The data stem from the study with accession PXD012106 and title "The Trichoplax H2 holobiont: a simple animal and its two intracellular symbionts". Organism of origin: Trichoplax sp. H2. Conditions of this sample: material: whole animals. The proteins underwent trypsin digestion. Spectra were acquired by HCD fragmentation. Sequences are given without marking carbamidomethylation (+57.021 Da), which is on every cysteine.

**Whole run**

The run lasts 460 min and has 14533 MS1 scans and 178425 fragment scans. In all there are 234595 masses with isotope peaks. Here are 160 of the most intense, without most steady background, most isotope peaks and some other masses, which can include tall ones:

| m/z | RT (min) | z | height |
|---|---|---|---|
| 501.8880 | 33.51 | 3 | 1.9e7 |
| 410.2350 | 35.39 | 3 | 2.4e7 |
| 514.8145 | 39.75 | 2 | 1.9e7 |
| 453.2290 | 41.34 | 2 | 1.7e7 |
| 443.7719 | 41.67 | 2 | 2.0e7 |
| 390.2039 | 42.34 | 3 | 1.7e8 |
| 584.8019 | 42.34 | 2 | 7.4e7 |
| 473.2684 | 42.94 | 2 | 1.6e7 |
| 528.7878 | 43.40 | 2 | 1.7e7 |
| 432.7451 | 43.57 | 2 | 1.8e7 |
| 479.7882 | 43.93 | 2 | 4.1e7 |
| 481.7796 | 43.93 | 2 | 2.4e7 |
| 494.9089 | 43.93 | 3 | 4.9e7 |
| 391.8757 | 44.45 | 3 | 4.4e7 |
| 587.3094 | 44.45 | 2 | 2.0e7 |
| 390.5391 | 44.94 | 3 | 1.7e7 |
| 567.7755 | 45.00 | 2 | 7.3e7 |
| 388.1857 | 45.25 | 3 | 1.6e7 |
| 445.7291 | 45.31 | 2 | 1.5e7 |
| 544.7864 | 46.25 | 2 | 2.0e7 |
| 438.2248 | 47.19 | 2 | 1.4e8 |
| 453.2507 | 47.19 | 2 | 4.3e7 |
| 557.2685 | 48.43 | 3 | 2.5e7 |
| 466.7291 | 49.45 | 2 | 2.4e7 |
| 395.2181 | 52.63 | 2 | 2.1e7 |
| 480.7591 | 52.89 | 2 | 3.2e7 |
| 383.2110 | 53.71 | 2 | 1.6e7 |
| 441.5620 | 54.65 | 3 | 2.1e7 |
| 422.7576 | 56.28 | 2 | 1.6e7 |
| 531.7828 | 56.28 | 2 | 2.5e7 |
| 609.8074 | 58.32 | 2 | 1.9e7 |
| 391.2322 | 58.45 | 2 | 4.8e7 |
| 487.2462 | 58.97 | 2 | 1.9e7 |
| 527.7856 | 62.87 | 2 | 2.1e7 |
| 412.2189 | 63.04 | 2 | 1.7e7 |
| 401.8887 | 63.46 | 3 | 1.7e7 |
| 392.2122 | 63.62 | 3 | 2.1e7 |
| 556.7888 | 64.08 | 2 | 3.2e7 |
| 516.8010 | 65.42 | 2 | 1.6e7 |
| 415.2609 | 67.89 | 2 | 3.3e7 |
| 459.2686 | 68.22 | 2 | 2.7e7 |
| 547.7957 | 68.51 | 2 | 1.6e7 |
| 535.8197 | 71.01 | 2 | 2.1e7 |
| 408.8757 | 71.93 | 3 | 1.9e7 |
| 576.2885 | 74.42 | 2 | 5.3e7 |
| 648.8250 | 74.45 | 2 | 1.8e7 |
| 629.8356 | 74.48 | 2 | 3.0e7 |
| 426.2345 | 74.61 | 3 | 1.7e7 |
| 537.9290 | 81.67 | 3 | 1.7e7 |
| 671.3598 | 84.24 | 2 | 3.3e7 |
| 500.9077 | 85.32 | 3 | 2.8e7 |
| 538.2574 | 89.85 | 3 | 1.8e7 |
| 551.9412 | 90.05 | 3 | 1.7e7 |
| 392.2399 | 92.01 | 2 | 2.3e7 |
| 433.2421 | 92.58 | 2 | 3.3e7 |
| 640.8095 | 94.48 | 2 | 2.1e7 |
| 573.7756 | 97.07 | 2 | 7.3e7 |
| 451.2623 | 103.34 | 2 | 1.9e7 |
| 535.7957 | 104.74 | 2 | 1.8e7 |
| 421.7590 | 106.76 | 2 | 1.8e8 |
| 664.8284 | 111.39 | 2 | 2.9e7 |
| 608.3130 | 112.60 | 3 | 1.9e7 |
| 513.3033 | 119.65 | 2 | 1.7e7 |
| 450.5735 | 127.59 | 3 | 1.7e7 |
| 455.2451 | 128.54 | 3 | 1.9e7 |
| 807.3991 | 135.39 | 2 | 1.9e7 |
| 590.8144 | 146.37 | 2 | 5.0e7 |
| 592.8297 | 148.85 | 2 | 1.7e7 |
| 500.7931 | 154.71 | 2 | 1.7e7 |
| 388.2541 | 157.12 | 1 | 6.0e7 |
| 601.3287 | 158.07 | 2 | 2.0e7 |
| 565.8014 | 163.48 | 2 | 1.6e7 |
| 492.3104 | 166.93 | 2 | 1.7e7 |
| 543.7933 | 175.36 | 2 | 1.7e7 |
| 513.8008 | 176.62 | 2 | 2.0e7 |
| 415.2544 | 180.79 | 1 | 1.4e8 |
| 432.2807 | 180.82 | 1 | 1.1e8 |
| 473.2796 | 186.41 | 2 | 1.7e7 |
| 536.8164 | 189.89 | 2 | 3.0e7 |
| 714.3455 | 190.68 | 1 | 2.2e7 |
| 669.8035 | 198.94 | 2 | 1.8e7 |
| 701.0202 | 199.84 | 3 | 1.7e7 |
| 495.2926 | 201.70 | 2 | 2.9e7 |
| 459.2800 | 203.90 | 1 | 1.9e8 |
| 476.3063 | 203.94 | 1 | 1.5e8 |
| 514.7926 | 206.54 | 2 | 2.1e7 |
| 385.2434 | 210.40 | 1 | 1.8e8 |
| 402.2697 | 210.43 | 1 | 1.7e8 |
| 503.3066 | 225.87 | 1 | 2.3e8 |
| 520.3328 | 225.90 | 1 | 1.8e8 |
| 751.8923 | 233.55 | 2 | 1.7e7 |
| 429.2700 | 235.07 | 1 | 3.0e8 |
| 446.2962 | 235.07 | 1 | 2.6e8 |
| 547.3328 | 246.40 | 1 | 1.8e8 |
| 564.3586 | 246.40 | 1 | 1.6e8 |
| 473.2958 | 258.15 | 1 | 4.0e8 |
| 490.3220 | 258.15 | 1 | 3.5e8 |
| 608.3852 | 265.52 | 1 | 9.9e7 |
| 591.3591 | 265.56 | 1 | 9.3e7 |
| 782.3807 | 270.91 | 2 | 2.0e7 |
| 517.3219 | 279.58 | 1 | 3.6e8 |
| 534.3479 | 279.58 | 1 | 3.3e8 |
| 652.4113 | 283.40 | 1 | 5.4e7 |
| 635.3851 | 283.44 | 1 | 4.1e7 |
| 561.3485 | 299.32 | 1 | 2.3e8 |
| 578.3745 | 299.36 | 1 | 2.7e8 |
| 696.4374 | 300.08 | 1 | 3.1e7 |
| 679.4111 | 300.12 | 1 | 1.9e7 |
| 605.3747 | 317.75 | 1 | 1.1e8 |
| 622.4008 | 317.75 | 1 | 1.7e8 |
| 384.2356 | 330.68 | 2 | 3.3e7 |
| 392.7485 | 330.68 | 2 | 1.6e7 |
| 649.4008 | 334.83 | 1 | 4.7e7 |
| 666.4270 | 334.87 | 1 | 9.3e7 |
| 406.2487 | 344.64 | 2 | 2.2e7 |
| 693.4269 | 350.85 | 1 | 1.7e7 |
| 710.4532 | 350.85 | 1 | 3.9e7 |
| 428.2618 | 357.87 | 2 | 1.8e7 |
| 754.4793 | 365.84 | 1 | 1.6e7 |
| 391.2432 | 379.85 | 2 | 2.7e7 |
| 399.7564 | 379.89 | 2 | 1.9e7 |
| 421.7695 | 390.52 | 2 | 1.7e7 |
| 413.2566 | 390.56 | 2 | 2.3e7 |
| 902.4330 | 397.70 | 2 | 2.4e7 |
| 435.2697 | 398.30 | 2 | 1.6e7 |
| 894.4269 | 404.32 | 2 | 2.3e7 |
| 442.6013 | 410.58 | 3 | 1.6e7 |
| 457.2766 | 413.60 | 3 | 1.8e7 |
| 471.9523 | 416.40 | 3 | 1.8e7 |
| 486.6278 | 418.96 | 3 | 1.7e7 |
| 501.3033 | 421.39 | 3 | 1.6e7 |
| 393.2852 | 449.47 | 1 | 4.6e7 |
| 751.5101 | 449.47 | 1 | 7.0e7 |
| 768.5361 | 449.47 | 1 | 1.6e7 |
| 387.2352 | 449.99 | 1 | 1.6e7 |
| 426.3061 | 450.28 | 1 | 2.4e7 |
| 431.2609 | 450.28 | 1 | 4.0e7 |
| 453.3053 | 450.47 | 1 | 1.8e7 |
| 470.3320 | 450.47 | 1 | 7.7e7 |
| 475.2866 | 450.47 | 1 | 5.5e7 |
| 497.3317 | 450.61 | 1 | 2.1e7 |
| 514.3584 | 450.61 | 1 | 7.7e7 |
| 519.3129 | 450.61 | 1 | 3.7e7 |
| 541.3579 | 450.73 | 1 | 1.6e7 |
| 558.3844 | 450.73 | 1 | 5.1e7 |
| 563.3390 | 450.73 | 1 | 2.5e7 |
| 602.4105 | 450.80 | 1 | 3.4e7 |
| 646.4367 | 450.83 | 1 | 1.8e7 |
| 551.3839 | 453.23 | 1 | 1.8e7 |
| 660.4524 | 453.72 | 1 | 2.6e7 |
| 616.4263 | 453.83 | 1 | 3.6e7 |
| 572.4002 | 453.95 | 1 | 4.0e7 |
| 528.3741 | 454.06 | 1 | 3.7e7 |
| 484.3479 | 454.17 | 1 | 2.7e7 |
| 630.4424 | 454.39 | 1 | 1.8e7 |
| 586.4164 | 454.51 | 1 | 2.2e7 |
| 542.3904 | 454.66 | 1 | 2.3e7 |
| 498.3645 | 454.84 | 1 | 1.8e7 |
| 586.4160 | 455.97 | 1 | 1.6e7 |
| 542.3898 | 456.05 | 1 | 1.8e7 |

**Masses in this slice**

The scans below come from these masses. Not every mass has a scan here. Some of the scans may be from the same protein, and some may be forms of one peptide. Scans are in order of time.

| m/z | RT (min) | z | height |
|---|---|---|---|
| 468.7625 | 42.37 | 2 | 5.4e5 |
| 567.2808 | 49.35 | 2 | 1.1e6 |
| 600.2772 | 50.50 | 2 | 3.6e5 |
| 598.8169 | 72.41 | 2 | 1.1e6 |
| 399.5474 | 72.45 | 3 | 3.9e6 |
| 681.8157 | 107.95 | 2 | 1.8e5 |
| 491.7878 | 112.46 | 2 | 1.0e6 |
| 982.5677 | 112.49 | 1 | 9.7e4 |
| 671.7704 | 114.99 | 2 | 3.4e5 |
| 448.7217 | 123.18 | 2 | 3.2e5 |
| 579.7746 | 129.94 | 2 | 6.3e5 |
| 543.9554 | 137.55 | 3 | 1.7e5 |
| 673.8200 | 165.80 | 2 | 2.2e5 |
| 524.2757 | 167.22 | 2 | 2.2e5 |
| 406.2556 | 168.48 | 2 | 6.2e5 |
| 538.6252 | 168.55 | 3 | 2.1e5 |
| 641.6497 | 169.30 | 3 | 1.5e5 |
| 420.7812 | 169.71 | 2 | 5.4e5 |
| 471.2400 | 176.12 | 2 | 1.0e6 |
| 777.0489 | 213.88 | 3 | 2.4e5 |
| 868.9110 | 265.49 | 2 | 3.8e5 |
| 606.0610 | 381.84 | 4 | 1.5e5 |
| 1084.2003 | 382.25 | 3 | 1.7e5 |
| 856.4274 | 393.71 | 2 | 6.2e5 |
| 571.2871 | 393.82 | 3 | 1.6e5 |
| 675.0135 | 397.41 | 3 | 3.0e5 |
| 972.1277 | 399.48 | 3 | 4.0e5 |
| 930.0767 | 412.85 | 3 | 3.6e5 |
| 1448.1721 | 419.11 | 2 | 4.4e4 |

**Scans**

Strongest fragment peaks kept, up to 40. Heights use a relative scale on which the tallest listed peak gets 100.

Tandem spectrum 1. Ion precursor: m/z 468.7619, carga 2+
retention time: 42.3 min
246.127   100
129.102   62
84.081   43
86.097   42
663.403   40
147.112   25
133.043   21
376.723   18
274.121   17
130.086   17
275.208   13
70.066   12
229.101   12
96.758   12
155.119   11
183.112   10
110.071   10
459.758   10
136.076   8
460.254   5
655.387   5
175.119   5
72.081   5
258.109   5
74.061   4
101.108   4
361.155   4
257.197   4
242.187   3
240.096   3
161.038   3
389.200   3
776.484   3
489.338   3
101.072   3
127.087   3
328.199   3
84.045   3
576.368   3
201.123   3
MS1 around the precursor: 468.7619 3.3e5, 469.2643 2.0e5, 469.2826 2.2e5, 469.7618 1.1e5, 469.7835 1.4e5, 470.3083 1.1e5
Peptide: CLSSTLKK
Match probability: 99%
Source protein: Otoancorin (TRIADDRAFT_63601, B3RMR4, Trichoplax adhaerens)
Ions assigned: 246.127 is a2, 129.102 is y1-H2O, 84.081 is imm K-NH3, 86.097 is imm L/I, 663.403 is y6, 147.112 is y1, 133.043 is a1, 274.121 is b2, 130.086 is y1-NH3, 275.208 is y2, 183.112 is int. LS-H2O, 459.758 is prec-H2O^2+, 460.254 is prec-NH3^2+, 74.061 is imm T, 101.108 is imm K, 361.155 is b3, 257.197 is y2-H2O, 242.187 is int. LK, 389.200 is int. LSST, 776.484 is y7, 489.338 is y4, 576.368 is y5, 201.123 is int. LS

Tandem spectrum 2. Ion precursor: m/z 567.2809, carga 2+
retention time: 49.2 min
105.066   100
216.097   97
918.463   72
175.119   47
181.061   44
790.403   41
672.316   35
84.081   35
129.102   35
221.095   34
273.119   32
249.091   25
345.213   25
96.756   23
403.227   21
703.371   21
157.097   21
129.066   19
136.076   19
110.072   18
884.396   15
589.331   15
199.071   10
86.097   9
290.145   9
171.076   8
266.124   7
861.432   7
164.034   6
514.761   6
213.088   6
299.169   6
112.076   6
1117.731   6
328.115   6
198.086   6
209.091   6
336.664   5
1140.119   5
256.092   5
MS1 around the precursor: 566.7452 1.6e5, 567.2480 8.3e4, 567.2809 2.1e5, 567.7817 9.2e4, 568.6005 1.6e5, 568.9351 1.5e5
Peptide: SQGASNSVIDR
Match probability: 99%
Source protein: Tetraspanin (TRIADDRAFT_64199, B3S624, Trichoplax adhaerens)
Ions assigned: 216.097 is b2, 918.463 is y9, 175.119 is y1, 790.403 is y7, 273.119 is b3, 403.227 is y3, 703.371 is y6, 129.066 is int. GA, 589.331 is y5, 199.071 is b2-NH3, 86.097 is imm L/I, 290.145 is y2, 861.432 is y8, 514.761 is y10-H2O^2+, 198.086 is b2-H2O, 256.092 is b3-NH3

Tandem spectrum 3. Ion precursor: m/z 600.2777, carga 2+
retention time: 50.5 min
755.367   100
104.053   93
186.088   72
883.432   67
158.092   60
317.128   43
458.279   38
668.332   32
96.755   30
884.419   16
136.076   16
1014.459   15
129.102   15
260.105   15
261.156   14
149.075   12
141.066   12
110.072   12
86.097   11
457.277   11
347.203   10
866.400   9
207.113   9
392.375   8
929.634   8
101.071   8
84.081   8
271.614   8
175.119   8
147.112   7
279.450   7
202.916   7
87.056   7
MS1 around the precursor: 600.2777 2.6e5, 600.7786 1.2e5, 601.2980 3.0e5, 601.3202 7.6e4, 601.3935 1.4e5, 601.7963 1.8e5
Peptide: NAMQSGTYATR
Match probability: 99%
Source protein: NADH dehydrogenase [ubiquinone] iron-sulfur protein 4, mitochondrial (TRIADDRAFT_22290, B3RRR1, Trichoplax adhaerens)
Ions assigned: 755.367 is y7, 104.053 is imm M, 186.088 is b2, 883.432 is y8, 158.092 is a2, 317.128 is b3, 668.332 is y6, 136.076 is imm Y, 1014.459 is y9, 260.105 is int. MQ, 347.203 is y3, 866.400 is y8-NH3, 101.071 is imm Q, 175.119 is y1, 87.056 is a1

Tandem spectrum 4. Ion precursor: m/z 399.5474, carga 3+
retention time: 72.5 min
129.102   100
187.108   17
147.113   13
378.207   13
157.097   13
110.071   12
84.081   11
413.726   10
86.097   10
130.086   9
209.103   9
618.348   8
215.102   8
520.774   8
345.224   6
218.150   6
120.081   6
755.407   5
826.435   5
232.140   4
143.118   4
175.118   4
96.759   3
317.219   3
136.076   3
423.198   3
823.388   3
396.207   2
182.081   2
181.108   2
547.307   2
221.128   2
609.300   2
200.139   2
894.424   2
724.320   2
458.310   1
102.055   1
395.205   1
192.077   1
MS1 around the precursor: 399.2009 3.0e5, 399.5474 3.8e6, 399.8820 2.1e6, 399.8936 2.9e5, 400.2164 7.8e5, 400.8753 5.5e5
Peptide: GVDVAHATEVAK
Match probability: 99%
Source protein: small monomeric GTPase (TRIADDRAFT_29518, B3S5R4, Trichoplax adhaerens)
Ions assigned: 129.102 is a2, 187.108 is int. VD-CO, 147.113 is y1, 378.207 is y7^2+, 157.097 is b2, 110.071 is imm H, 84.081 is imm K-NH3, 413.726 is y8^2+, 130.086 is y1-NH3, 209.103 is int. AH, 618.348 is y6, 215.102 is int. VD, 520.774 is y10^2+, 218.150 is y2, 755.407 is y7, 826.435 is y8, 317.219 is y3, 423.198 is int. DVAH, 181.108 is int. AH-CO, 547.307 is y5, 200.139 is y2-H2O, 102.055 is imm E

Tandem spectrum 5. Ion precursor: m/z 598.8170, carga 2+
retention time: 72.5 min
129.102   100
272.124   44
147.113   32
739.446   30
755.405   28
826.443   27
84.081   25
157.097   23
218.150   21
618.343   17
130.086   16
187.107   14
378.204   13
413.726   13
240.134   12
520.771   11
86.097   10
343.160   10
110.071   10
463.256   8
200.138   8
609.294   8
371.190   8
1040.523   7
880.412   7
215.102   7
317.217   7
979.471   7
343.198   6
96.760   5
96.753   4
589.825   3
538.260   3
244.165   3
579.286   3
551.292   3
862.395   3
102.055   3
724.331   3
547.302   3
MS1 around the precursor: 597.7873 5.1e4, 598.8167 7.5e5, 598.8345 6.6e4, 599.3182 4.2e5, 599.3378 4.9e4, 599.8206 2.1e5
Same neutral mass as scan 4, in a different charge state and at about the same time. Recurring here: scan 4's y3, y5, y6, y7, y7^2+, y8, y8^2+ and y10^2+.
Peptide: GVDVAHATEVAK
Match probability: 99%
Source protein: small monomeric GTPase (TRIADDRAFT_29518, B3S5R4, Trichoplax adhaerens)
Ions assigned: 129.102 is a2, 272.124 is b3, 147.113 is y1, 755.405 is y7, 826.443 is y8, 84.081 is imm K-NH3, 157.097 is b2, 218.150 is y2, 618.343 is y6, 130.086 is y1-NH3, 187.107 is int. VD-CO, 378.204 is y7^2+, 413.726 is y8^2+, 520.771 is y10^2+, 110.071 is imm H, 463.256 is y9^2+, 200.138 is y2-H2O, 371.190 is b4, 1040.523 is y10, 880.412 is b9, 215.102 is int. VD, 317.217 is y3, 979.471 is b10, 343.198 is a4, 579.286 is b6, 551.292 is a6, 862.395 is b9-H2O, 102.055 is imm E, 547.302 is y5

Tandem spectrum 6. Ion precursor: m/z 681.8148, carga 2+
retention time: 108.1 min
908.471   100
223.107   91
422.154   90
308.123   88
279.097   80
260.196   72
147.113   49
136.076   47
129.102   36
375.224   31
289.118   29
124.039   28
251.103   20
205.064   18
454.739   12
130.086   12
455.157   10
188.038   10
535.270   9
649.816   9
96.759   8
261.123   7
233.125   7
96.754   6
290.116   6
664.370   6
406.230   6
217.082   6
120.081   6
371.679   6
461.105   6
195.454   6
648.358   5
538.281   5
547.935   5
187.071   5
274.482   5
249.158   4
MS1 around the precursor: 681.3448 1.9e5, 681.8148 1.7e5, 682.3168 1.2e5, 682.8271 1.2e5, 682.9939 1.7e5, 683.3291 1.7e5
Peptide: SYGM(+15.99)PYIETSAK
Match probability: 99%
Source protein: small monomeric GTPase (TRIADDRAFT_29518, B3S5R4, Trichoplax adhaerens)
Ions assigned: 908.471 is y8, 223.107 is a2, 308.123 is b3, 147.113 is y1, 136.076 is imm Y, 129.102 is y1-H2O, 251.103 is b2, 205.064 is int. GM(+15.99), 454.739 is y8^2+, 130.086 is y1-NH3, 455.157 is b4, 535.270 is y5, 649.816 is prec-CH4SO^2+, 261.123 is int. PY, 290.116 is b3-H2O, 406.230 is y4, 648.358 is y6

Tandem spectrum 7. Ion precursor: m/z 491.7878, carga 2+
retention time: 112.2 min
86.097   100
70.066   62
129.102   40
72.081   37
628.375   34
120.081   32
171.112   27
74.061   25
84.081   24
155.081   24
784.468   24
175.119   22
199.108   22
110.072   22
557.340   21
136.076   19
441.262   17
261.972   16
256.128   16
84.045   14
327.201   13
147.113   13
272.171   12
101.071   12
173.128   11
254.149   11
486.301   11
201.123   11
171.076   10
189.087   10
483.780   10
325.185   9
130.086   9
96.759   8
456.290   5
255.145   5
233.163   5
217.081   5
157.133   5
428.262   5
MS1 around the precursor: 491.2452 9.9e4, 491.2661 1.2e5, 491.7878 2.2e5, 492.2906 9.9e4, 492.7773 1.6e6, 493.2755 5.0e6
Peptide: TPGVAATLPR
Match probability: 99%
Source protein: Otoancorin (TRIADDRAFT_63601, B3RMR4, Trichoplax adhaerens)
Ions assigned: 86.097 is imm L/I, 70.066 is imm P, 72.081 is imm V, 628.375 is y6, 171.112 is a2, 74.061 is a1, 155.081 is int. PG, 784.468 is y8, 175.119 is y1, 199.108 is b2, 557.340 is y5, 441.262 is y9^2+, 256.128 is b3, 272.171 is y2, 254.149 is int. PGV, 486.301 is y4, 325.185 is int. PGVA, 255.145 is y2-NH3

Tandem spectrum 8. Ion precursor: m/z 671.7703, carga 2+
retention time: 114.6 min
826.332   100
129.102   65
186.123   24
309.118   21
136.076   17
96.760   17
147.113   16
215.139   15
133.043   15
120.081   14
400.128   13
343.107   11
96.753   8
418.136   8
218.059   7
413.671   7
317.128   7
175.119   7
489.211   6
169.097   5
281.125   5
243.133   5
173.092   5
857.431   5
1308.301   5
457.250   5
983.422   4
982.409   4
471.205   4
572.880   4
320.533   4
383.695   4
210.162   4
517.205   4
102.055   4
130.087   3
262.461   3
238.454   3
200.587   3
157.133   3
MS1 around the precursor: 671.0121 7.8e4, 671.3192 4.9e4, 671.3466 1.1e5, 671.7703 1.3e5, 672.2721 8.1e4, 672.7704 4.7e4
Peptide: EACGVPFSCCR
Match probability: 90%
Source protein: Tetraspanin (TRIADDRAFT_64199, B3S624, Trichoplax adhaerens)
Ions assigned: 826.332 is y6, 133.043 is imm C(cam), 120.081 is imm F, 400.128 is b4-H2O, 343.107 is b3-H2O, 418.136 is b4, 413.671 is y6^2+, 317.128 is int. CGV, 175.119 is y1, 489.211 is a5, 173.092 is a2, 982.409 is y8, 517.205 is b5, 102.055 is a1

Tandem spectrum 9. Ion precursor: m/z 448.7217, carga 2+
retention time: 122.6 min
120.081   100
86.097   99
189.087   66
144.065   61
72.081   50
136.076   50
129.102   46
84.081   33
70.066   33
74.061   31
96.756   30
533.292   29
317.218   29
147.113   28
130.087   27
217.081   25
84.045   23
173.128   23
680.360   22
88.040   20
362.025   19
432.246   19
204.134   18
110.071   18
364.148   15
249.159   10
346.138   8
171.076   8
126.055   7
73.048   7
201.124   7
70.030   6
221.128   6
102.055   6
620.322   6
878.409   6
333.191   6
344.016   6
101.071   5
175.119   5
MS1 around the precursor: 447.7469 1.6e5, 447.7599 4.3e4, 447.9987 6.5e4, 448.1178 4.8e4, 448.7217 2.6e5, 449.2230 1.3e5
Peptide: DTFTDLGK
Match probability: 99%
Source protein: Otoancorin (TRIADDRAFT_63601, B3RMR4, Trichoplax adhaerens)
Ions assigned: 120.081 is imm F, 86.097 is imm L/I, 189.087 is a2, 129.102 is y1-H2O, 84.081 is imm K-NH3, 74.061 is imm T, 533.292 is y5, 317.218 is y3, 147.113 is y1, 130.087 is y1-NH3, 217.081 is b2, 680.360 is y6, 88.040 is a1, 432.246 is y4, 204.134 is y2, 364.148 is b3, 346.138 is b3-H2O

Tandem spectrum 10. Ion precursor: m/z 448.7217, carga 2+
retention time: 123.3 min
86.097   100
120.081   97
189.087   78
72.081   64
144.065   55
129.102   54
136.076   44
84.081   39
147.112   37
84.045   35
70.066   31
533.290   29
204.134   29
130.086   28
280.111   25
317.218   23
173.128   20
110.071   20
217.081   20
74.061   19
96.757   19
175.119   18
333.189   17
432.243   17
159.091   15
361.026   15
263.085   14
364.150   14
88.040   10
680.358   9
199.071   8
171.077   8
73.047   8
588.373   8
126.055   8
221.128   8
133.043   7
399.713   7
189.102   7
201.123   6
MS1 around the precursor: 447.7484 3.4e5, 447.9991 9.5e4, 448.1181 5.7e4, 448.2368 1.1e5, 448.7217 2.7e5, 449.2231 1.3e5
The same precursor as scan 9. Shared peaks include that scan's b2, b3, y1, y2, y3, y4, y5 and y6.
Peptide: DTFTDLGK
Match probability: 99%
Source protein: Otoancorin (TRIADDRAFT_63601, B3RMR4, Trichoplax adhaerens)
Ions assigned: 86.097 is imm L/I, 120.081 is imm F, 189.087 is a2, 129.102 is y1-H2O, 84.081 is imm K-NH3, 147.112 is y1, 533.290 is y5, 204.134 is y2, 130.086 is y1-NH3, 317.218 is y3, 217.081 is b2, 74.061 is imm T, 432.243 is y4, 364.150 is b3, 88.040 is a1, 680.358 is y6, 199.071 is b2-H2O

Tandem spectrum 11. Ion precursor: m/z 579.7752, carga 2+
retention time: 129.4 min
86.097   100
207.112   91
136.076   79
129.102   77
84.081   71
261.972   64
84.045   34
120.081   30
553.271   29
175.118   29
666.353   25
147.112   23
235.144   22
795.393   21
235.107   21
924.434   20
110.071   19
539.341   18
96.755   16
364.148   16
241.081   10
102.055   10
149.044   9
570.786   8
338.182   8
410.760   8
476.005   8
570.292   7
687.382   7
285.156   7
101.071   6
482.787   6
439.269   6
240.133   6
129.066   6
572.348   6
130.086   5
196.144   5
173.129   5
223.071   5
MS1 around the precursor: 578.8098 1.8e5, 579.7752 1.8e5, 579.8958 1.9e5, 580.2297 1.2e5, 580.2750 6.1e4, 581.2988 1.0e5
Peptide: SFEEISQYR
Match probability: 99%
Source protein: small monomeric GTPase (TRIADDRAFT_29518, B3S5R4, Trichoplax adhaerens)
Ions assigned: 86.097 is imm L/I, 207.112 is a2, 136.076 is imm Y, 84.045 is imm E-H2O, 120.081 is imm F, 553.271 is y4, 175.118 is y1, 666.353 is y5, 795.393 is y6, 235.107 is b2, 924.434 is y7, 364.148 is b3, 102.055 is imm E, 338.182 is y2, 101.071 is imm Q

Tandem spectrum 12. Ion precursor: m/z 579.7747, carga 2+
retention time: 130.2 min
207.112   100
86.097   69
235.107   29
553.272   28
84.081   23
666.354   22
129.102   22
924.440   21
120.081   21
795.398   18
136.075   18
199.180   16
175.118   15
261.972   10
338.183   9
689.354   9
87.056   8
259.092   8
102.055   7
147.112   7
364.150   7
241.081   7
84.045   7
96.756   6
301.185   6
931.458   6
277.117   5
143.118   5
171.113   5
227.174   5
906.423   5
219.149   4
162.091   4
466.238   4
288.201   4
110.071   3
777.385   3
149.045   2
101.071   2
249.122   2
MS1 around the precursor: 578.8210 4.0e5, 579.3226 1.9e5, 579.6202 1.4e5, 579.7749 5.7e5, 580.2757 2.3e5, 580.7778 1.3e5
Same precursor as scan 11. Recurring here: that scan's b2, b3, y1, y2, y4, y5, y6 and y7.
Peptide: SFEEISQYR
Match probability: 99%
Source protein: small monomeric GTPase (TRIADDRAFT_29518, B3S5R4, Trichoplax adhaerens)
Ions assigned: 207.112 is a2, 86.097 is imm L/I, 235.107 is b2, 553.272 is y4, 666.354 is y5, 924.440 is y7, 120.081 is imm F, 795.398 is y6, 136.075 is imm Y, 175.118 is y1, 338.183 is y2, 259.092 is int. EE, 102.055 is imm E, 364.150 is b3, 241.081 is int. EE-H2O, 84.045 is imm E-H2O, 277.117 is int. FE, 906.423 is y7-H2O, 466.238 is y3, 777.385 is y6-H2O, 101.071 is imm Q, 249.122 is int. FE-CO

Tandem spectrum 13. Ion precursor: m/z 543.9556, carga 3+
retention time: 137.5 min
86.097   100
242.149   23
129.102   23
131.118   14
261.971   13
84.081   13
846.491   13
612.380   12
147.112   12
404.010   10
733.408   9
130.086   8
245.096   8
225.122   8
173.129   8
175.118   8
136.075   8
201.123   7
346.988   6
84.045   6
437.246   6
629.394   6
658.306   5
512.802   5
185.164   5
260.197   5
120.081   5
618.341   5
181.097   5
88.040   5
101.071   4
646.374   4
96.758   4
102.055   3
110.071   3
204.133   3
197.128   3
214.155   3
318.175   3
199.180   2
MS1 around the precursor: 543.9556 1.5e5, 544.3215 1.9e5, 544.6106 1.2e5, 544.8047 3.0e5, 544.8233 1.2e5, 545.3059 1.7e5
Peptide: VKDAEDVPM(+15.99)VLVGNK
Match probability: 90%
Source protein: small monomeric GTPase (TRIADDRAFT_29518, B3S5R4, Trichoplax adhaerens)
Ions assigned: 86.097 is imm L/I, 129.102 is y1-H2O, 84.081 is imm K-NH3, 612.380 is y6-NH3, 147.112 is y1, 130.086 is y1-NH3, 84.045 is imm E-H2O, 437.246 is y8^2+, 629.394 is y6, 658.306 is b6, 88.040 is imm D, 102.055 is imm E, 318.175 is y3

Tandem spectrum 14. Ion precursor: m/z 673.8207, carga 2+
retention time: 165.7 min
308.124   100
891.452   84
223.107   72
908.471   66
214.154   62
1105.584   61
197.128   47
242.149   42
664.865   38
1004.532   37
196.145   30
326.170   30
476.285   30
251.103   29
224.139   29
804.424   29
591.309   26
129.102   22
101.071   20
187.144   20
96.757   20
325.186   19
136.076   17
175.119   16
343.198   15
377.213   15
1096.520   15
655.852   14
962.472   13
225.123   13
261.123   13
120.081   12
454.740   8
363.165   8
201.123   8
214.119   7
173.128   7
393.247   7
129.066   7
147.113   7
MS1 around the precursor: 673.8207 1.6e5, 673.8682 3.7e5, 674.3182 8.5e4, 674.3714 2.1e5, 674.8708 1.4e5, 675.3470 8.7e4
Against scan 6, this peptide measures about 15.99 Da lighter. Shared peaks include that scan's b2, b3, y1, y8 and y8^2+.
Peptide: SYGMPYIETSAK
Match probability: 90%
Source protein: small monomeric GTPase (TRIADDRAFT_29518, B3S5R4, Trichoplax adhaerens)
Ions assigned: 308.124 is b3, 891.452 is y8-NH3, 223.107 is a2, 908.471 is y8, 251.103 is b2, 129.102 is y1-H2O, 136.076 is imm Y, 454.740 is y8^2+, 201.123 is y2-NH3, 147.113 is y1
Probable co-eluting peptide: LQTISTQLADTR/2 at m/z 673.87, with 175.119 is y1, 242.149 is b2, 343.198 is b3, 804.424 is y7, 1004.532 is y9, 1105.584 is y10

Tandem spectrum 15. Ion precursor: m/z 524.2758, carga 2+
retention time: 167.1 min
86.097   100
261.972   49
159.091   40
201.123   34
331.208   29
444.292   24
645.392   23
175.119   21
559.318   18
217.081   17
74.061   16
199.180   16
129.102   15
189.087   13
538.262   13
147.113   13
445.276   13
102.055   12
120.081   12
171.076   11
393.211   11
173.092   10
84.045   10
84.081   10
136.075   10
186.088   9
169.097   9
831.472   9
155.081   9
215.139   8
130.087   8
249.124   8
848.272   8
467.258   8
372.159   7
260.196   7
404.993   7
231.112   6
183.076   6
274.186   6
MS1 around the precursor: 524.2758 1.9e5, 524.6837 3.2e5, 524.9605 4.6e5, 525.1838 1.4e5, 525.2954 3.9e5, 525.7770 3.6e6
Peptide: TDWSIGQIK
Match probability: 99%
Source protein: Otoancorin (TRIADDRAFT_63601, B3RMR4, Trichoplax adhaerens)
Ions assigned: 86.097 is imm L/I, 159.091 is imm W, 645.392 is y6, 217.081 is b2, 74.061 is a1, 129.102 is y1-H2O, 189.087 is a2, 147.113 is y1, 445.276 is y4, 84.045 is imm Q-NH3, 84.081 is imm K-NH3, 831.472 is y7, 130.087 is y1-NH3, 260.196 is y2

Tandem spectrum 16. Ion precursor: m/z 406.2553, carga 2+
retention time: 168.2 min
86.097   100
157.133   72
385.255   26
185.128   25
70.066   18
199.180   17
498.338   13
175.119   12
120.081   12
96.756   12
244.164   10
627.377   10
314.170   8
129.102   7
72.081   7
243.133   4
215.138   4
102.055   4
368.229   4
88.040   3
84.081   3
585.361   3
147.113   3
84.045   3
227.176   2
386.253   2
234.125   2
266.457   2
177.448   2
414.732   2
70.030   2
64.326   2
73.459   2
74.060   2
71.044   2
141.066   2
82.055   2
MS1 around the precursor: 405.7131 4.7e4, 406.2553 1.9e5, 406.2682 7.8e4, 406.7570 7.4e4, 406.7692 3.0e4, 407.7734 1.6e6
Peptide: IEALPIR
Match probability: 85%
Source protein: Deacetylase sirtuin-type domain-containing protein (TRIADDRAFT_52084, B3RLQ5, Trichoplax adhaerens)
Ions assigned: 86.097 is imm L/I, 157.133 is int. AL-CO, 385.255 is y3, 185.128 is int. AL, 70.066 is imm P, 498.338 is y4, 175.119 is y1, 314.170 is b3, 243.133 is b2, 215.138 is a2, 102.055 is imm E, 368.229 is y3-NH3, 84.045 is imm E-H2O

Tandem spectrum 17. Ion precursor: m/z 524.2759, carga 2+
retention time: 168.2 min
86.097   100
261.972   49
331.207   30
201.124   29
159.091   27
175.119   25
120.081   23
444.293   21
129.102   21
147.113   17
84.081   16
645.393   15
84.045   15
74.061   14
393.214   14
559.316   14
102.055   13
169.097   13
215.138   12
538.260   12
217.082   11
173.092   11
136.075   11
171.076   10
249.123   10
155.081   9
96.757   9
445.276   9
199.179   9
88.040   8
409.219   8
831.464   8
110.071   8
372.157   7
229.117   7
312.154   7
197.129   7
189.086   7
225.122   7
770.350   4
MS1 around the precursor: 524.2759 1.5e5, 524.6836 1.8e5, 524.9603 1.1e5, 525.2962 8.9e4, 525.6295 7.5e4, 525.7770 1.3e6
Same precursor as scan 15. The peaks in common include that scan's b2, y1, y4, y6 and y7.
Peptide: TDWSIGQIK
Match probability: 99%
Source protein: Otoancorin (TRIADDRAFT_63601, B3RMR4, Trichoplax adhaerens)
Ions assigned: 86.097 is imm L/I, 159.091 is imm W, 129.102 is y1-H2O, 147.113 is y1, 84.081 is imm K-NH3, 645.393 is y6, 84.045 is imm Q-NH3, 74.061 is a1, 217.082 is b2, 445.276 is y4, 88.040 is imm D, 831.464 is y7, 189.086 is a2, 770.350 is b7-H2O

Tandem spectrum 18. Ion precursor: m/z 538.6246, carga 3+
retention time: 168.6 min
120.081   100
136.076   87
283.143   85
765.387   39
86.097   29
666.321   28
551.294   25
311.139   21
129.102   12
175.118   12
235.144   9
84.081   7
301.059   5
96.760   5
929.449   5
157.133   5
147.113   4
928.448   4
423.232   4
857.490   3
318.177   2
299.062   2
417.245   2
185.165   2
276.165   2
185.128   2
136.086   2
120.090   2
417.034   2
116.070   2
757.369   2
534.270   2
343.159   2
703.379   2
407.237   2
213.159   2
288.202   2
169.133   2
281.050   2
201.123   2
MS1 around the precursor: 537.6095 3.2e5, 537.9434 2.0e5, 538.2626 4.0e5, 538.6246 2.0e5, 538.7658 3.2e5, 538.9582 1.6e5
Peptide: VKDAEDVPMVLVGNK
Match probability: 90%
Source protein: small monomeric GTPase (TRIADDRAFT_29518, B3S5R4, Trichoplax adhaerens)
Ions assigned: 86.097 is imm L/I, 129.102 is y1-H2O, 84.081 is imm K-NH3, 147.113 is y1, 857.490 is y8, 318.177 is y3, 417.245 is y4, 757.369 is b7
Probable co-eluting peptide: FYVDQFTR/2 at m/z 538.26, with 175.118 is y1, 276.165 is y2, 311.139 is b2, 423.232 is y3, 551.294 is y4, 666.321 is y5, 765.387 is y6, 928.448 is y7

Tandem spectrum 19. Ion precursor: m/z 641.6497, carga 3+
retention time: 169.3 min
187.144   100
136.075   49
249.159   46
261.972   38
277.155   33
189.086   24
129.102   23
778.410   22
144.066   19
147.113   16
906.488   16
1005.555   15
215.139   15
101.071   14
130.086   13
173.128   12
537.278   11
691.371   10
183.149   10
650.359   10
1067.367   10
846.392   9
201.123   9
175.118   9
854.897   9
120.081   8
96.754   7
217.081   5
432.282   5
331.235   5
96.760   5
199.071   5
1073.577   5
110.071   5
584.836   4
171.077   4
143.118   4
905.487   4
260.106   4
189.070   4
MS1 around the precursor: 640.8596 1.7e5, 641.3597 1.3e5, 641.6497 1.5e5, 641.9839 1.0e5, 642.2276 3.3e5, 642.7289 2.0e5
Peptide: TIGSSGNFDGSHILAYQR
Match probability: 60%
Source protein: Otoancorin (TRIADDRAFT_63601, B3RMR4, Trichoplax adhaerens), if the peptide is right
Ions assigned: 187.144 is a2, 136.075 is imm Y, 215.139 is b2, 101.071 is imm Q, 537.278 is y4, 650.359 is y5, 846.392 is y16-NH3^2+, 175.118 is y1, 854.897 is y16^2+, 120.081 is imm F, 110.071 is imm H

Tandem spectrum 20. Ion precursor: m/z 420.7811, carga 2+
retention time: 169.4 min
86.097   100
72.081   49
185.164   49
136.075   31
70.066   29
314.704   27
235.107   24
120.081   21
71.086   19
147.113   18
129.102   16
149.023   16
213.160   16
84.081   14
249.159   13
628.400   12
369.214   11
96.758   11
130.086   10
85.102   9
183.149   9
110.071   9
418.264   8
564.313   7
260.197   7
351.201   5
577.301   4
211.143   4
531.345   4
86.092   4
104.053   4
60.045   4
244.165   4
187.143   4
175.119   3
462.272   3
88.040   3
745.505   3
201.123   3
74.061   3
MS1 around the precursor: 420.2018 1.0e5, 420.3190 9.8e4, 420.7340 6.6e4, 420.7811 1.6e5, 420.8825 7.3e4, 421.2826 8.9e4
Peptide: VLPLSALK
Match probability: 98%
Source protein: Otoancorin (TRIADDRAFT_63601, B3RMR4, Trichoplax adhaerens)
Ions assigned: 86.097 is imm L/I, 72.081 is imm V, 185.164 is a2, 70.066 is imm P, 314.704 is y6^2+, 147.113 is y1, 129.102 is y1-H2O, 213.160 is b2, 84.081 is imm K-NH3, 628.400 is y6, 369.214 is int. PLSA, 130.086 is y1-NH3, 183.149 is int. LP-CO, 418.264 is y4, 260.197 is y2, 211.143 is int. LP, 531.345 is y5, 60.045 is imm S, 201.123 is y4-NH3^2+

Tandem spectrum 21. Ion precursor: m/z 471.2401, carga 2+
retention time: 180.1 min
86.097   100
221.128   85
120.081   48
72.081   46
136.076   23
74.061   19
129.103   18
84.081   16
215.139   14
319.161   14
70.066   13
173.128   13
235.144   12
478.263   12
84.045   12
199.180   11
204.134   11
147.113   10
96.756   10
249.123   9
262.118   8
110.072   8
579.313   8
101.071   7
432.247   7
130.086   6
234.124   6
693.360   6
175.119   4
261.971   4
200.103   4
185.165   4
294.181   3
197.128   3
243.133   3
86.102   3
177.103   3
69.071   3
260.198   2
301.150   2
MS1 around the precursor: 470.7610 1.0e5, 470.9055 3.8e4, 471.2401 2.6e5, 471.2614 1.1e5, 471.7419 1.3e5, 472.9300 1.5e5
Peptide: TFNGDFIK
Match probability: 90%
Source protein: Deacetylase sirtuin-type domain-containing protein (TRIADDRAFT_52084, B3RLQ5, Trichoplax adhaerens)
Ions assigned: 86.097 is imm L/I, 221.128 is a2, 120.081 is imm F, 74.061 is a1, 129.103 is y1-H2O, 84.081 is imm K-NH3, 147.113 is y1, 249.123 is b2, 262.118 is int. FN, 579.313 is y5, 130.086 is y1-NH3, 234.124 is int. FN-CO, 693.360 is y6, 260.198 is y2

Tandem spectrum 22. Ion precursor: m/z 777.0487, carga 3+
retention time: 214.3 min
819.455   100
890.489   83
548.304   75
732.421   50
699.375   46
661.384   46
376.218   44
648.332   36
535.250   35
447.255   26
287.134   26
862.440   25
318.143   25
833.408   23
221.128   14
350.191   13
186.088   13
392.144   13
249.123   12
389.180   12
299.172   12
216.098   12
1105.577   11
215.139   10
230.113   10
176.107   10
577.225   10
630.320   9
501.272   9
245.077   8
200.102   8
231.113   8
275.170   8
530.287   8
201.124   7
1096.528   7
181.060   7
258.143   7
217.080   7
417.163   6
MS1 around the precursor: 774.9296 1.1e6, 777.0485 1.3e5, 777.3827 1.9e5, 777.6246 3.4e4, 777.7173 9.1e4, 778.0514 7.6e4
Peptide: FTSAQIGQFDESQASAITATQK
Match probability: 99%
Source protein: Otoancorin (TRIADDRAFT_63601, B3RMR4, Trichoplax adhaerens)
Ions assigned: 819.455 is y8, 890.489 is y9, 548.304 is y5, 732.421 is y7, 661.384 is y6, 376.218 is y3, 648.332 is b6, 535.250 is b5, 447.255 is y4, 287.134 is int. SAQ, 318.143 is b3-H2O, 833.408 is b8, 221.128 is a2, 186.088 is int. GQ, 392.144 is int. FDE, 249.123 is b2, 389.180 is b4-H2O, 299.172 is int. QIG, 216.098 is int. SQ, 1105.577 is y11, 215.139 is int. IT, 230.113 is int. TQ, 630.320 is b6-H2O, 245.077 is int. DE, 200.102 is int. AQ, 231.113 is b2-H2O, 275.170 is y2, 530.287 is y5-H2O, 258.143 is y2-NH3, 217.080 is int. ES

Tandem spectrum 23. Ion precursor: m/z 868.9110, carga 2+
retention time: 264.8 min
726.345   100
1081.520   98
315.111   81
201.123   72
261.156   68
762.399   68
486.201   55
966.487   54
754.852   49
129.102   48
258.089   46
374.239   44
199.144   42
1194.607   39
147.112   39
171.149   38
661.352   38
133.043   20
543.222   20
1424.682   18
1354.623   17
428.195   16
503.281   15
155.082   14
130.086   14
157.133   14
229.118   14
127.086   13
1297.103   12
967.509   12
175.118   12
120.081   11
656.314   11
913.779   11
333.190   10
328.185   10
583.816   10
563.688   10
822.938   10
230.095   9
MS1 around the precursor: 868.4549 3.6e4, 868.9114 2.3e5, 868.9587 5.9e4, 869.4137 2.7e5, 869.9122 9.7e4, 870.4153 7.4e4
Peptide: DLGPCLDGFTSAELNK
Match probability: 99%
Source protein: Otoancorin (TRIADDRAFT_63601, B3RMR4, Trichoplax adhaerens)
Ions assigned: 726.345 is y13^2+, 1081.520 is y10, 315.111 is int. GPC, 201.123 is a2, 261.156 is y2, 762.399 is y7, 486.201 is int. PCLD, 966.487 is y9, 754.852 is y14^2+, 129.102 is y1-H2O, 258.089 is int. PC, 374.239 is y3, 1194.607 is y11, 147.112 is y1, 661.352 is y6, 133.043 is imm C(cam), 543.222 is b5, 1354.623 is y12, 428.195 is int. LGPC, 503.281 is y4, 155.082 is int. GP, 130.086 is y1-NH3, 229.118 is b2, 127.086 is int. GP-CO, 120.081 is imm F, 230.095 is int. PC-CO

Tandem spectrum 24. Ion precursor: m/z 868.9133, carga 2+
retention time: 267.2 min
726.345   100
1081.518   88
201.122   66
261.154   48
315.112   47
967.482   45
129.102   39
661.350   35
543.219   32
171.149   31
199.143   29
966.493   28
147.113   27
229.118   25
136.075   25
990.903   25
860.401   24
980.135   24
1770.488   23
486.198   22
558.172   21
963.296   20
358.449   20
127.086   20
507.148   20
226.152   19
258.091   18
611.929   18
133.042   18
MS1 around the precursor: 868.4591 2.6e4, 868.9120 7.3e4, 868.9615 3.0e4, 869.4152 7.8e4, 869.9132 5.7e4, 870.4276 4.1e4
The same precursor as scan 23, but 2 min later. Shared peaks include scan 23's b2, b5, y1, y2, y6, y9, y10 and y13^2+.
Peptide: DLGPCLDGFTSAELNK
Match probability: 99%
Source protein: Otoancorin (TRIADDRAFT_63601, B3RMR4, Trichoplax adhaerens)
Ions assigned: 726.345 is y13^2+, 1081.518 is y10, 201.122 is a2, 261.154 is y2, 315.112 is int. GPC, 129.102 is y1-H2O, 661.350 is y6, 543.219 is b5, 966.493 is y9, 147.113 is y1, 229.118 is b2, 860.401 is prec-NH3^2+, 486.198 is int. PCLD, 258.091 is int. PC, 133.042 is imm C(cam)

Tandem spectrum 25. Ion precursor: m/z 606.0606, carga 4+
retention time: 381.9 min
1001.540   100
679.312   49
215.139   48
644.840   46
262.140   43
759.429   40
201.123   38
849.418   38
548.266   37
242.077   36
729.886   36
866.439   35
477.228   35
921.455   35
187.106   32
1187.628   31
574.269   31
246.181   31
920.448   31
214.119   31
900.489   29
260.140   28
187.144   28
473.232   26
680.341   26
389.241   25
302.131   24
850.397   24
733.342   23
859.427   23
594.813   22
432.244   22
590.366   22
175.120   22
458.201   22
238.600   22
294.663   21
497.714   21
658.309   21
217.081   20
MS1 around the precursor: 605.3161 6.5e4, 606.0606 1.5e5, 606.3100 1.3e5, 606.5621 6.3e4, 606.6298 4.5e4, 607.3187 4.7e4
Peptide: IKNNYAGSDVATWTADHFLAVK
Match probability: 90%
Source protein: Otoancorin (TRIADDRAFT_63601, B3RMR4, Trichoplax adhaerens)
Ions assigned: 1001.540 is y9, 644.840 is y11^2+, 729.886 is y13^2+, 1187.628 is y10, 246.181 is y2, 900.489 is y8, 473.232 is b9-H2O^2+, 859.427 is y16^2+

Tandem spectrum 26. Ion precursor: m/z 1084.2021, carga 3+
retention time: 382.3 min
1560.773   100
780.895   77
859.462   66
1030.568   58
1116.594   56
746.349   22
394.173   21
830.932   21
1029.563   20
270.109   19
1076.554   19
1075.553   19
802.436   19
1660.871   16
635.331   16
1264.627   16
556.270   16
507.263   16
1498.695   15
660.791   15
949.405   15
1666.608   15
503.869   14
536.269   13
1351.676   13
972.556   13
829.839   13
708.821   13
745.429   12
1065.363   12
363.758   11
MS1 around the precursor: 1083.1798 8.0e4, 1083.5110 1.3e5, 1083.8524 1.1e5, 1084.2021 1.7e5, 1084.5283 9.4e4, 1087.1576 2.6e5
Peptide: IDQQAYENAADTIGVVPGMSLAQLQQLCSK as its M+2 isotope
Match probability: 55%
Source protein: Otoancorin (TRIADDRAFT_63601, B3RMR4, Trichoplax adhaerens), if the peptide is right
Ions assigned: 1560.773 is y14, 780.895 is y14^2+, 746.349 is y6-NH3, 394.173 is y3, 1076.554 is y9 13C, 1075.553 is y9, 556.270 is b5, 507.263 is y4

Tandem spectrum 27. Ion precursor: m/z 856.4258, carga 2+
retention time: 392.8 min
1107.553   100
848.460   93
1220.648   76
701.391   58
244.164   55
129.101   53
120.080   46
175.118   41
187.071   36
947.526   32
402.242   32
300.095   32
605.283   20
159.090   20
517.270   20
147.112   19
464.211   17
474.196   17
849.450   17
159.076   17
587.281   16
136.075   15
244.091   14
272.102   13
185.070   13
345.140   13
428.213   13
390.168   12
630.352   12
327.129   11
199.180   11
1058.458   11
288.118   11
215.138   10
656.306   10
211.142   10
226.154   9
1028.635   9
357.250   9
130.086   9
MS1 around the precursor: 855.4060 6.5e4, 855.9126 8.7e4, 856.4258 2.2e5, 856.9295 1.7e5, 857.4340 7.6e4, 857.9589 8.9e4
Peptide: TGEGFLCVFALDNLR
Match probability: 99%
Source protein: small monomeric GTPase (TRIADDRAFT_29518, B3S5R4, Trichoplax adhaerens)
Ions assigned: 1107.553 is y9, 848.460 is y7, 1220.648 is y10, 701.391 is y6, 120.080 is imm F, 175.118 is y1, 187.071 is int. GE, 947.526 is y8, 402.242 is y3, 605.283 is b6, 517.270 is y4, 474.196 is b5-H2O, 159.076 is b2, 587.281 is b6-H2O, 244.091 is int. GEG, 345.140 is b4, 630.352 is y5, 327.129 is b4-H2O, 288.118 is b3

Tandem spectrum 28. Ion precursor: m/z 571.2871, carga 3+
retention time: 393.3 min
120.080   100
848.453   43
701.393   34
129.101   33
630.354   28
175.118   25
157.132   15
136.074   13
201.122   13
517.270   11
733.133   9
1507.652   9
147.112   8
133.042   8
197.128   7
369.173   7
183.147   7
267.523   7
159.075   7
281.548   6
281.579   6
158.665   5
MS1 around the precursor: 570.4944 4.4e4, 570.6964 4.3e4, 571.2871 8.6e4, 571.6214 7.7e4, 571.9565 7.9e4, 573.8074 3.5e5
The same neutral mass as scan 27, in a different charge state and at about the same time. Recurring here: scan 27's b2, y1, y4, y5, y6 and y7.
Peptide: TGEGFLCVFALDNLR
Match probability: 90%
Source protein: small monomeric GTPase (TRIADDRAFT_29518, B3S5R4, Trichoplax adhaerens)
Ions assigned: 120.080 is imm F, 848.453 is y7, 701.393 is y6, 630.354 is y5, 175.118 is y1, 517.270 is y4, 133.042 is imm C(cam), 159.075 is b2

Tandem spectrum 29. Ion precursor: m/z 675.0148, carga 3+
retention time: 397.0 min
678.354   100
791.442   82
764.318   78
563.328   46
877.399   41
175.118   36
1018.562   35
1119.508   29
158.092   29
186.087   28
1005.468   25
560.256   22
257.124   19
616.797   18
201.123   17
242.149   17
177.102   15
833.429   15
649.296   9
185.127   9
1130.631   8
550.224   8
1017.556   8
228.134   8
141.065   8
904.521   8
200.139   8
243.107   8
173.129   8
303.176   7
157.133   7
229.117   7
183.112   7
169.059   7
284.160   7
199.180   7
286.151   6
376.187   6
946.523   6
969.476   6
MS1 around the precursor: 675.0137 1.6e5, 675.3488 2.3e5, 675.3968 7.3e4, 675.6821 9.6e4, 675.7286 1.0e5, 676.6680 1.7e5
Peptide: YRDDVDLQNLIDFIQR
Match probability: 99%
Source protein: Tetraspanin (TRIADDRAFT_64199, B3S624, Trichoplax adhaerens)
Ions assigned: 678.354 is y5, 791.442 is y6, 764.318 is b6, 563.328 is y4, 877.399 is b7, 175.118 is y1, 1018.562 is y8, 1119.508 is b9, 158.092 is y1-NH3, 1005.468 is b8, 560.256 is b9^2+, 616.797 is b10^2+, 201.123 is int. DL-CO, 242.149 is int. LQ, 649.296 is b5, 550.224 is b4, 228.134 is int. NL, 904.521 is y7, 200.139 is int. NL-CO, 243.107 is int. QN, 303.176 is y2, 229.117 is int. DL, 286.151 is y2-NH3, 376.187 is int. IDF

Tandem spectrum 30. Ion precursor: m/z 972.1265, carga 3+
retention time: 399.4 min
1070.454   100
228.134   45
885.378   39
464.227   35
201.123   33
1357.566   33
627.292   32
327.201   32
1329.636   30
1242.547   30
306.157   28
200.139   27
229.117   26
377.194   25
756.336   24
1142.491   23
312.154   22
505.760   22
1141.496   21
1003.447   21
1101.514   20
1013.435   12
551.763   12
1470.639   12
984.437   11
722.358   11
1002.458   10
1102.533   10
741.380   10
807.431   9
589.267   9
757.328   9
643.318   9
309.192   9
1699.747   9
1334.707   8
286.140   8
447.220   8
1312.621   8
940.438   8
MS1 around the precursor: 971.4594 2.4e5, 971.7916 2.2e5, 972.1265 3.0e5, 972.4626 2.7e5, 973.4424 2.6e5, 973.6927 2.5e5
Peptide: QVVIDGETCVLDILDTAGQEEYSAMR as its M+2 isotope
Match probability: 99%
Source protein: small monomeric GTPase (TRIADDRAFT_29518, B3S5R4, Trichoplax adhaerens)
Ions assigned: 1070.454 is y9, 228.134 is b2, 885.378 is y7, 464.227 is y4, 201.123 is int. ID-CO, 1357.566 is y12, 627.292 is y5, 327.201 is b3, 1329.636 is b12, 1242.547 is y11, 306.157 is y2, 200.139 is a2, 229.117 is int. ID, 377.194 is y3, 756.336 is y6, 1142.491 is y20-NH3^2+, 1141.496 is y10, 1101.514 is b10, 1013.435 is y8, 1470.639 is y13, 984.437 is b9-H2O, 1002.458 is b9, 741.380 is b7, 309.192 is b3-H2O, 286.140 is int. IDG, 1312.621 is b12-NH3

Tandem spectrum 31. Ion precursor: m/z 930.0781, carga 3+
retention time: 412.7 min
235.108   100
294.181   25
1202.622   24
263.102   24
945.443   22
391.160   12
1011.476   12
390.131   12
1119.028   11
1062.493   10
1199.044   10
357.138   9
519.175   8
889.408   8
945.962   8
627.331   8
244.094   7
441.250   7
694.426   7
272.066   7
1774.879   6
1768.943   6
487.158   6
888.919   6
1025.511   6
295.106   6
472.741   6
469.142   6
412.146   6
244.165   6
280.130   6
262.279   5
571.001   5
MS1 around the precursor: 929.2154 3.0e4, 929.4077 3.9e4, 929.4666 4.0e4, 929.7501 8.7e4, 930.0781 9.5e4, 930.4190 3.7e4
Peptide: DFQCNTMLENYEDEIEKWFFK as its M+2 isotope
Match probability: 85%
Source protein: EGF-like domain-containing protein (TRIADDRAFT_61862, B3SC70, Trichoplax adhaerens)
Ions assigned: 235.108 is a2, 294.181 is y2, 263.102 is b2, 945.443 is y14^2+, 391.160 is b3, 627.331 is y4, 244.094 is int. EN, 441.250 is y3, 888.919 is y13^2+

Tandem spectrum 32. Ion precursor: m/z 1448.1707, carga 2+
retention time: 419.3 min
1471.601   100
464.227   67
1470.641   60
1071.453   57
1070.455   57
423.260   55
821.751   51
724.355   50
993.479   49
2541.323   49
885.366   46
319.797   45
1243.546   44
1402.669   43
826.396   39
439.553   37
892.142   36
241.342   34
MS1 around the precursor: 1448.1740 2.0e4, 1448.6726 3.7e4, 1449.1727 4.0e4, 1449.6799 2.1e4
Peptide: (-17.03)-QVVIDGETCVLDILDTAGQEEYSAMR
Match probability: 60%
Source protein: small monomeric GTPase (TRIADDRAFT_29518, B3S5R4, Trichoplax adhaerens), if the peptide is right
Ions assigned: 464.227 is y4, 1470.641 is y13, 1071.453 is y9 13C, 1070.455 is y9, 423.260 is b4, 724.355 is b7, 885.366 is y7

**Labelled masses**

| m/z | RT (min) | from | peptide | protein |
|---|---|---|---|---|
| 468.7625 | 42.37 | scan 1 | CLSSTLKK | Otoancorin (B3RMR4) |
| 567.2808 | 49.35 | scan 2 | SQGASNSVIDR | Tetraspanin (B3S624) |
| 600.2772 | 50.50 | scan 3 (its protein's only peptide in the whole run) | NAMQSGTYATR | NADH dehydrogenase [ubiquinone] iron-sulfur protein 4, mitochondrial (B3RRR1) (rests on one peptide) |
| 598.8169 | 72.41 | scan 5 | GVDVAHATEVAK | small monomeric GTPase (B3S5R4) |
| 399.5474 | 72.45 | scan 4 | GVDVAHATEVAK | small monomeric GTPase (B3S5R4) |
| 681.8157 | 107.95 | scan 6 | SYGM(+15.99)PYIETSAK | small monomeric GTPase (B3S5R4) |
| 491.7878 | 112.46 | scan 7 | TPGVAATLPR | Otoancorin (B3RMR4) |
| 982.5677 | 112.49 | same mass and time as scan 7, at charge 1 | TPGVAATLPR | Otoancorin (B3RMR4) |
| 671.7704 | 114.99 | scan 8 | EACGVPFSCCR | Tetraspanin (B3S624) |
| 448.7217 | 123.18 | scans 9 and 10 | DTFTDLGK | Otoancorin (B3RMR4) |
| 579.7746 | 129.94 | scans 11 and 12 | SFEEISQYR | small monomeric GTPase (B3S5R4) |
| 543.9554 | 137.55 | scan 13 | VKDAEDVPM(+15.99)VLVGNK | small monomeric GTPase (B3S5R4) |
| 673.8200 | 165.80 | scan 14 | SYGMPYIETSAK | small monomeric GTPase (B3S5R4) |
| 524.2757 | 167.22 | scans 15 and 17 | TDWSIGQIK | Otoancorin (B3RMR4) |
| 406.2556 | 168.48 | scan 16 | IEALPIR | Deacetylase sirtuin-type domain-containing protein (B3RLQ5) |
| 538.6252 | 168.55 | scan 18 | VKDAEDVPMVLVGNK | small monomeric GTPase (B3S5R4) |
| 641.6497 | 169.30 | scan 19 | TIGSSGNFDGSHILAYQR (uncertain) | Otoancorin (B3RMR4), if the peptide is right |
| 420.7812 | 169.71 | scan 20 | VLPLSALK | Otoancorin (B3RMR4) |
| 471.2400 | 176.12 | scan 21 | TFNGDFIK | Deacetylase sirtuin-type domain-containing protein (B3RLQ5) |
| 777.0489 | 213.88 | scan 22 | FTSAQIGQFDESQASAITATQK | Otoancorin (B3RMR4) |
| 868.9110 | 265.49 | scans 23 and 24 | DLGPCLDGFTSAELNK | Otoancorin (B3RMR4) |
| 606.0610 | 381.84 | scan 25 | IKNNYAGSDVATWTADHFLAVK | Otoancorin (B3RMR4) |
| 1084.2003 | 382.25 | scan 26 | IDQQAYENAADTIGVVPGMSLAQLQQLCSK as its M+2 isotope (uncertain) | Otoancorin (B3RMR4), if the peptide is right |
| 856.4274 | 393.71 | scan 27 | TGEGFLCVFALDNLR | small monomeric GTPase (B3S5R4) |
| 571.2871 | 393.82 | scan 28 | TGEGFLCVFALDNLR | small monomeric GTPase (B3S5R4) |
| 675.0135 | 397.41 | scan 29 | YRDDVDLQNLIDFIQR | Tetraspanin (B3S624) |
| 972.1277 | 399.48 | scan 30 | QVVIDGETCVLDILDTAGQEEYSAMR as its M+2 isotope | small monomeric GTPase (B3S5R4) |
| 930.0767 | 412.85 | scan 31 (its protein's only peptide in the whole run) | DFQCNTMLENYEDEIEKWFFK as its M+2 isotope | EGF-like domain-containing protein (B3SC70) (rests on one peptide) |
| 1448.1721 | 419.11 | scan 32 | (-17.03)-QVVIDGETCVLDILDTAGQEEYSAMR (uncertain) | small monomeric GTPase (B3S5R4), if the peptide is right |

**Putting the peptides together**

- Scans 1, 7, 9, 10, 15, 17, 20, 22, 23, 24 and 25: 8 peptides of Otoancorin (TRIADDRAFT_63601, B3RMR4, Trichoplax adhaerens). These scans cover residues 23-32, 66-73, 82-89, 311-319, 448-455, 485-500, 660-681 and 793-814 of its 879 residues. Scans 19 and 26 may belong here too.
- Scans 2, 8 and 29: 3 peptides of Tetraspanin (TRIADDRAFT_64199, B3S624, Trichoplax adhaerens). These scans cover residues 106-121, 150-160 and 174-184 of its 234 residues.
- Scans 4, 5, 6, 11, 12, 13, 14, 18, 27, 28 and 30: 6 peptides of small monomeric GTPase (TRIADDRAFT_29518, B3S5R4, Trichoplax adhaerens). These scans cover residues 43-68, 74-97, 103-117 and 124-147 of its 171 residues. Scan 32 may belong here too.
- Scans 16 and 21: 2 peptides of Deacetylase sirtuin-type domain-containing protein (TRIADDRAFT_52084, B3RLQ5, Trichoplax adhaerens). These scans cover residues 73-79 and 251-258 of its 386 residues.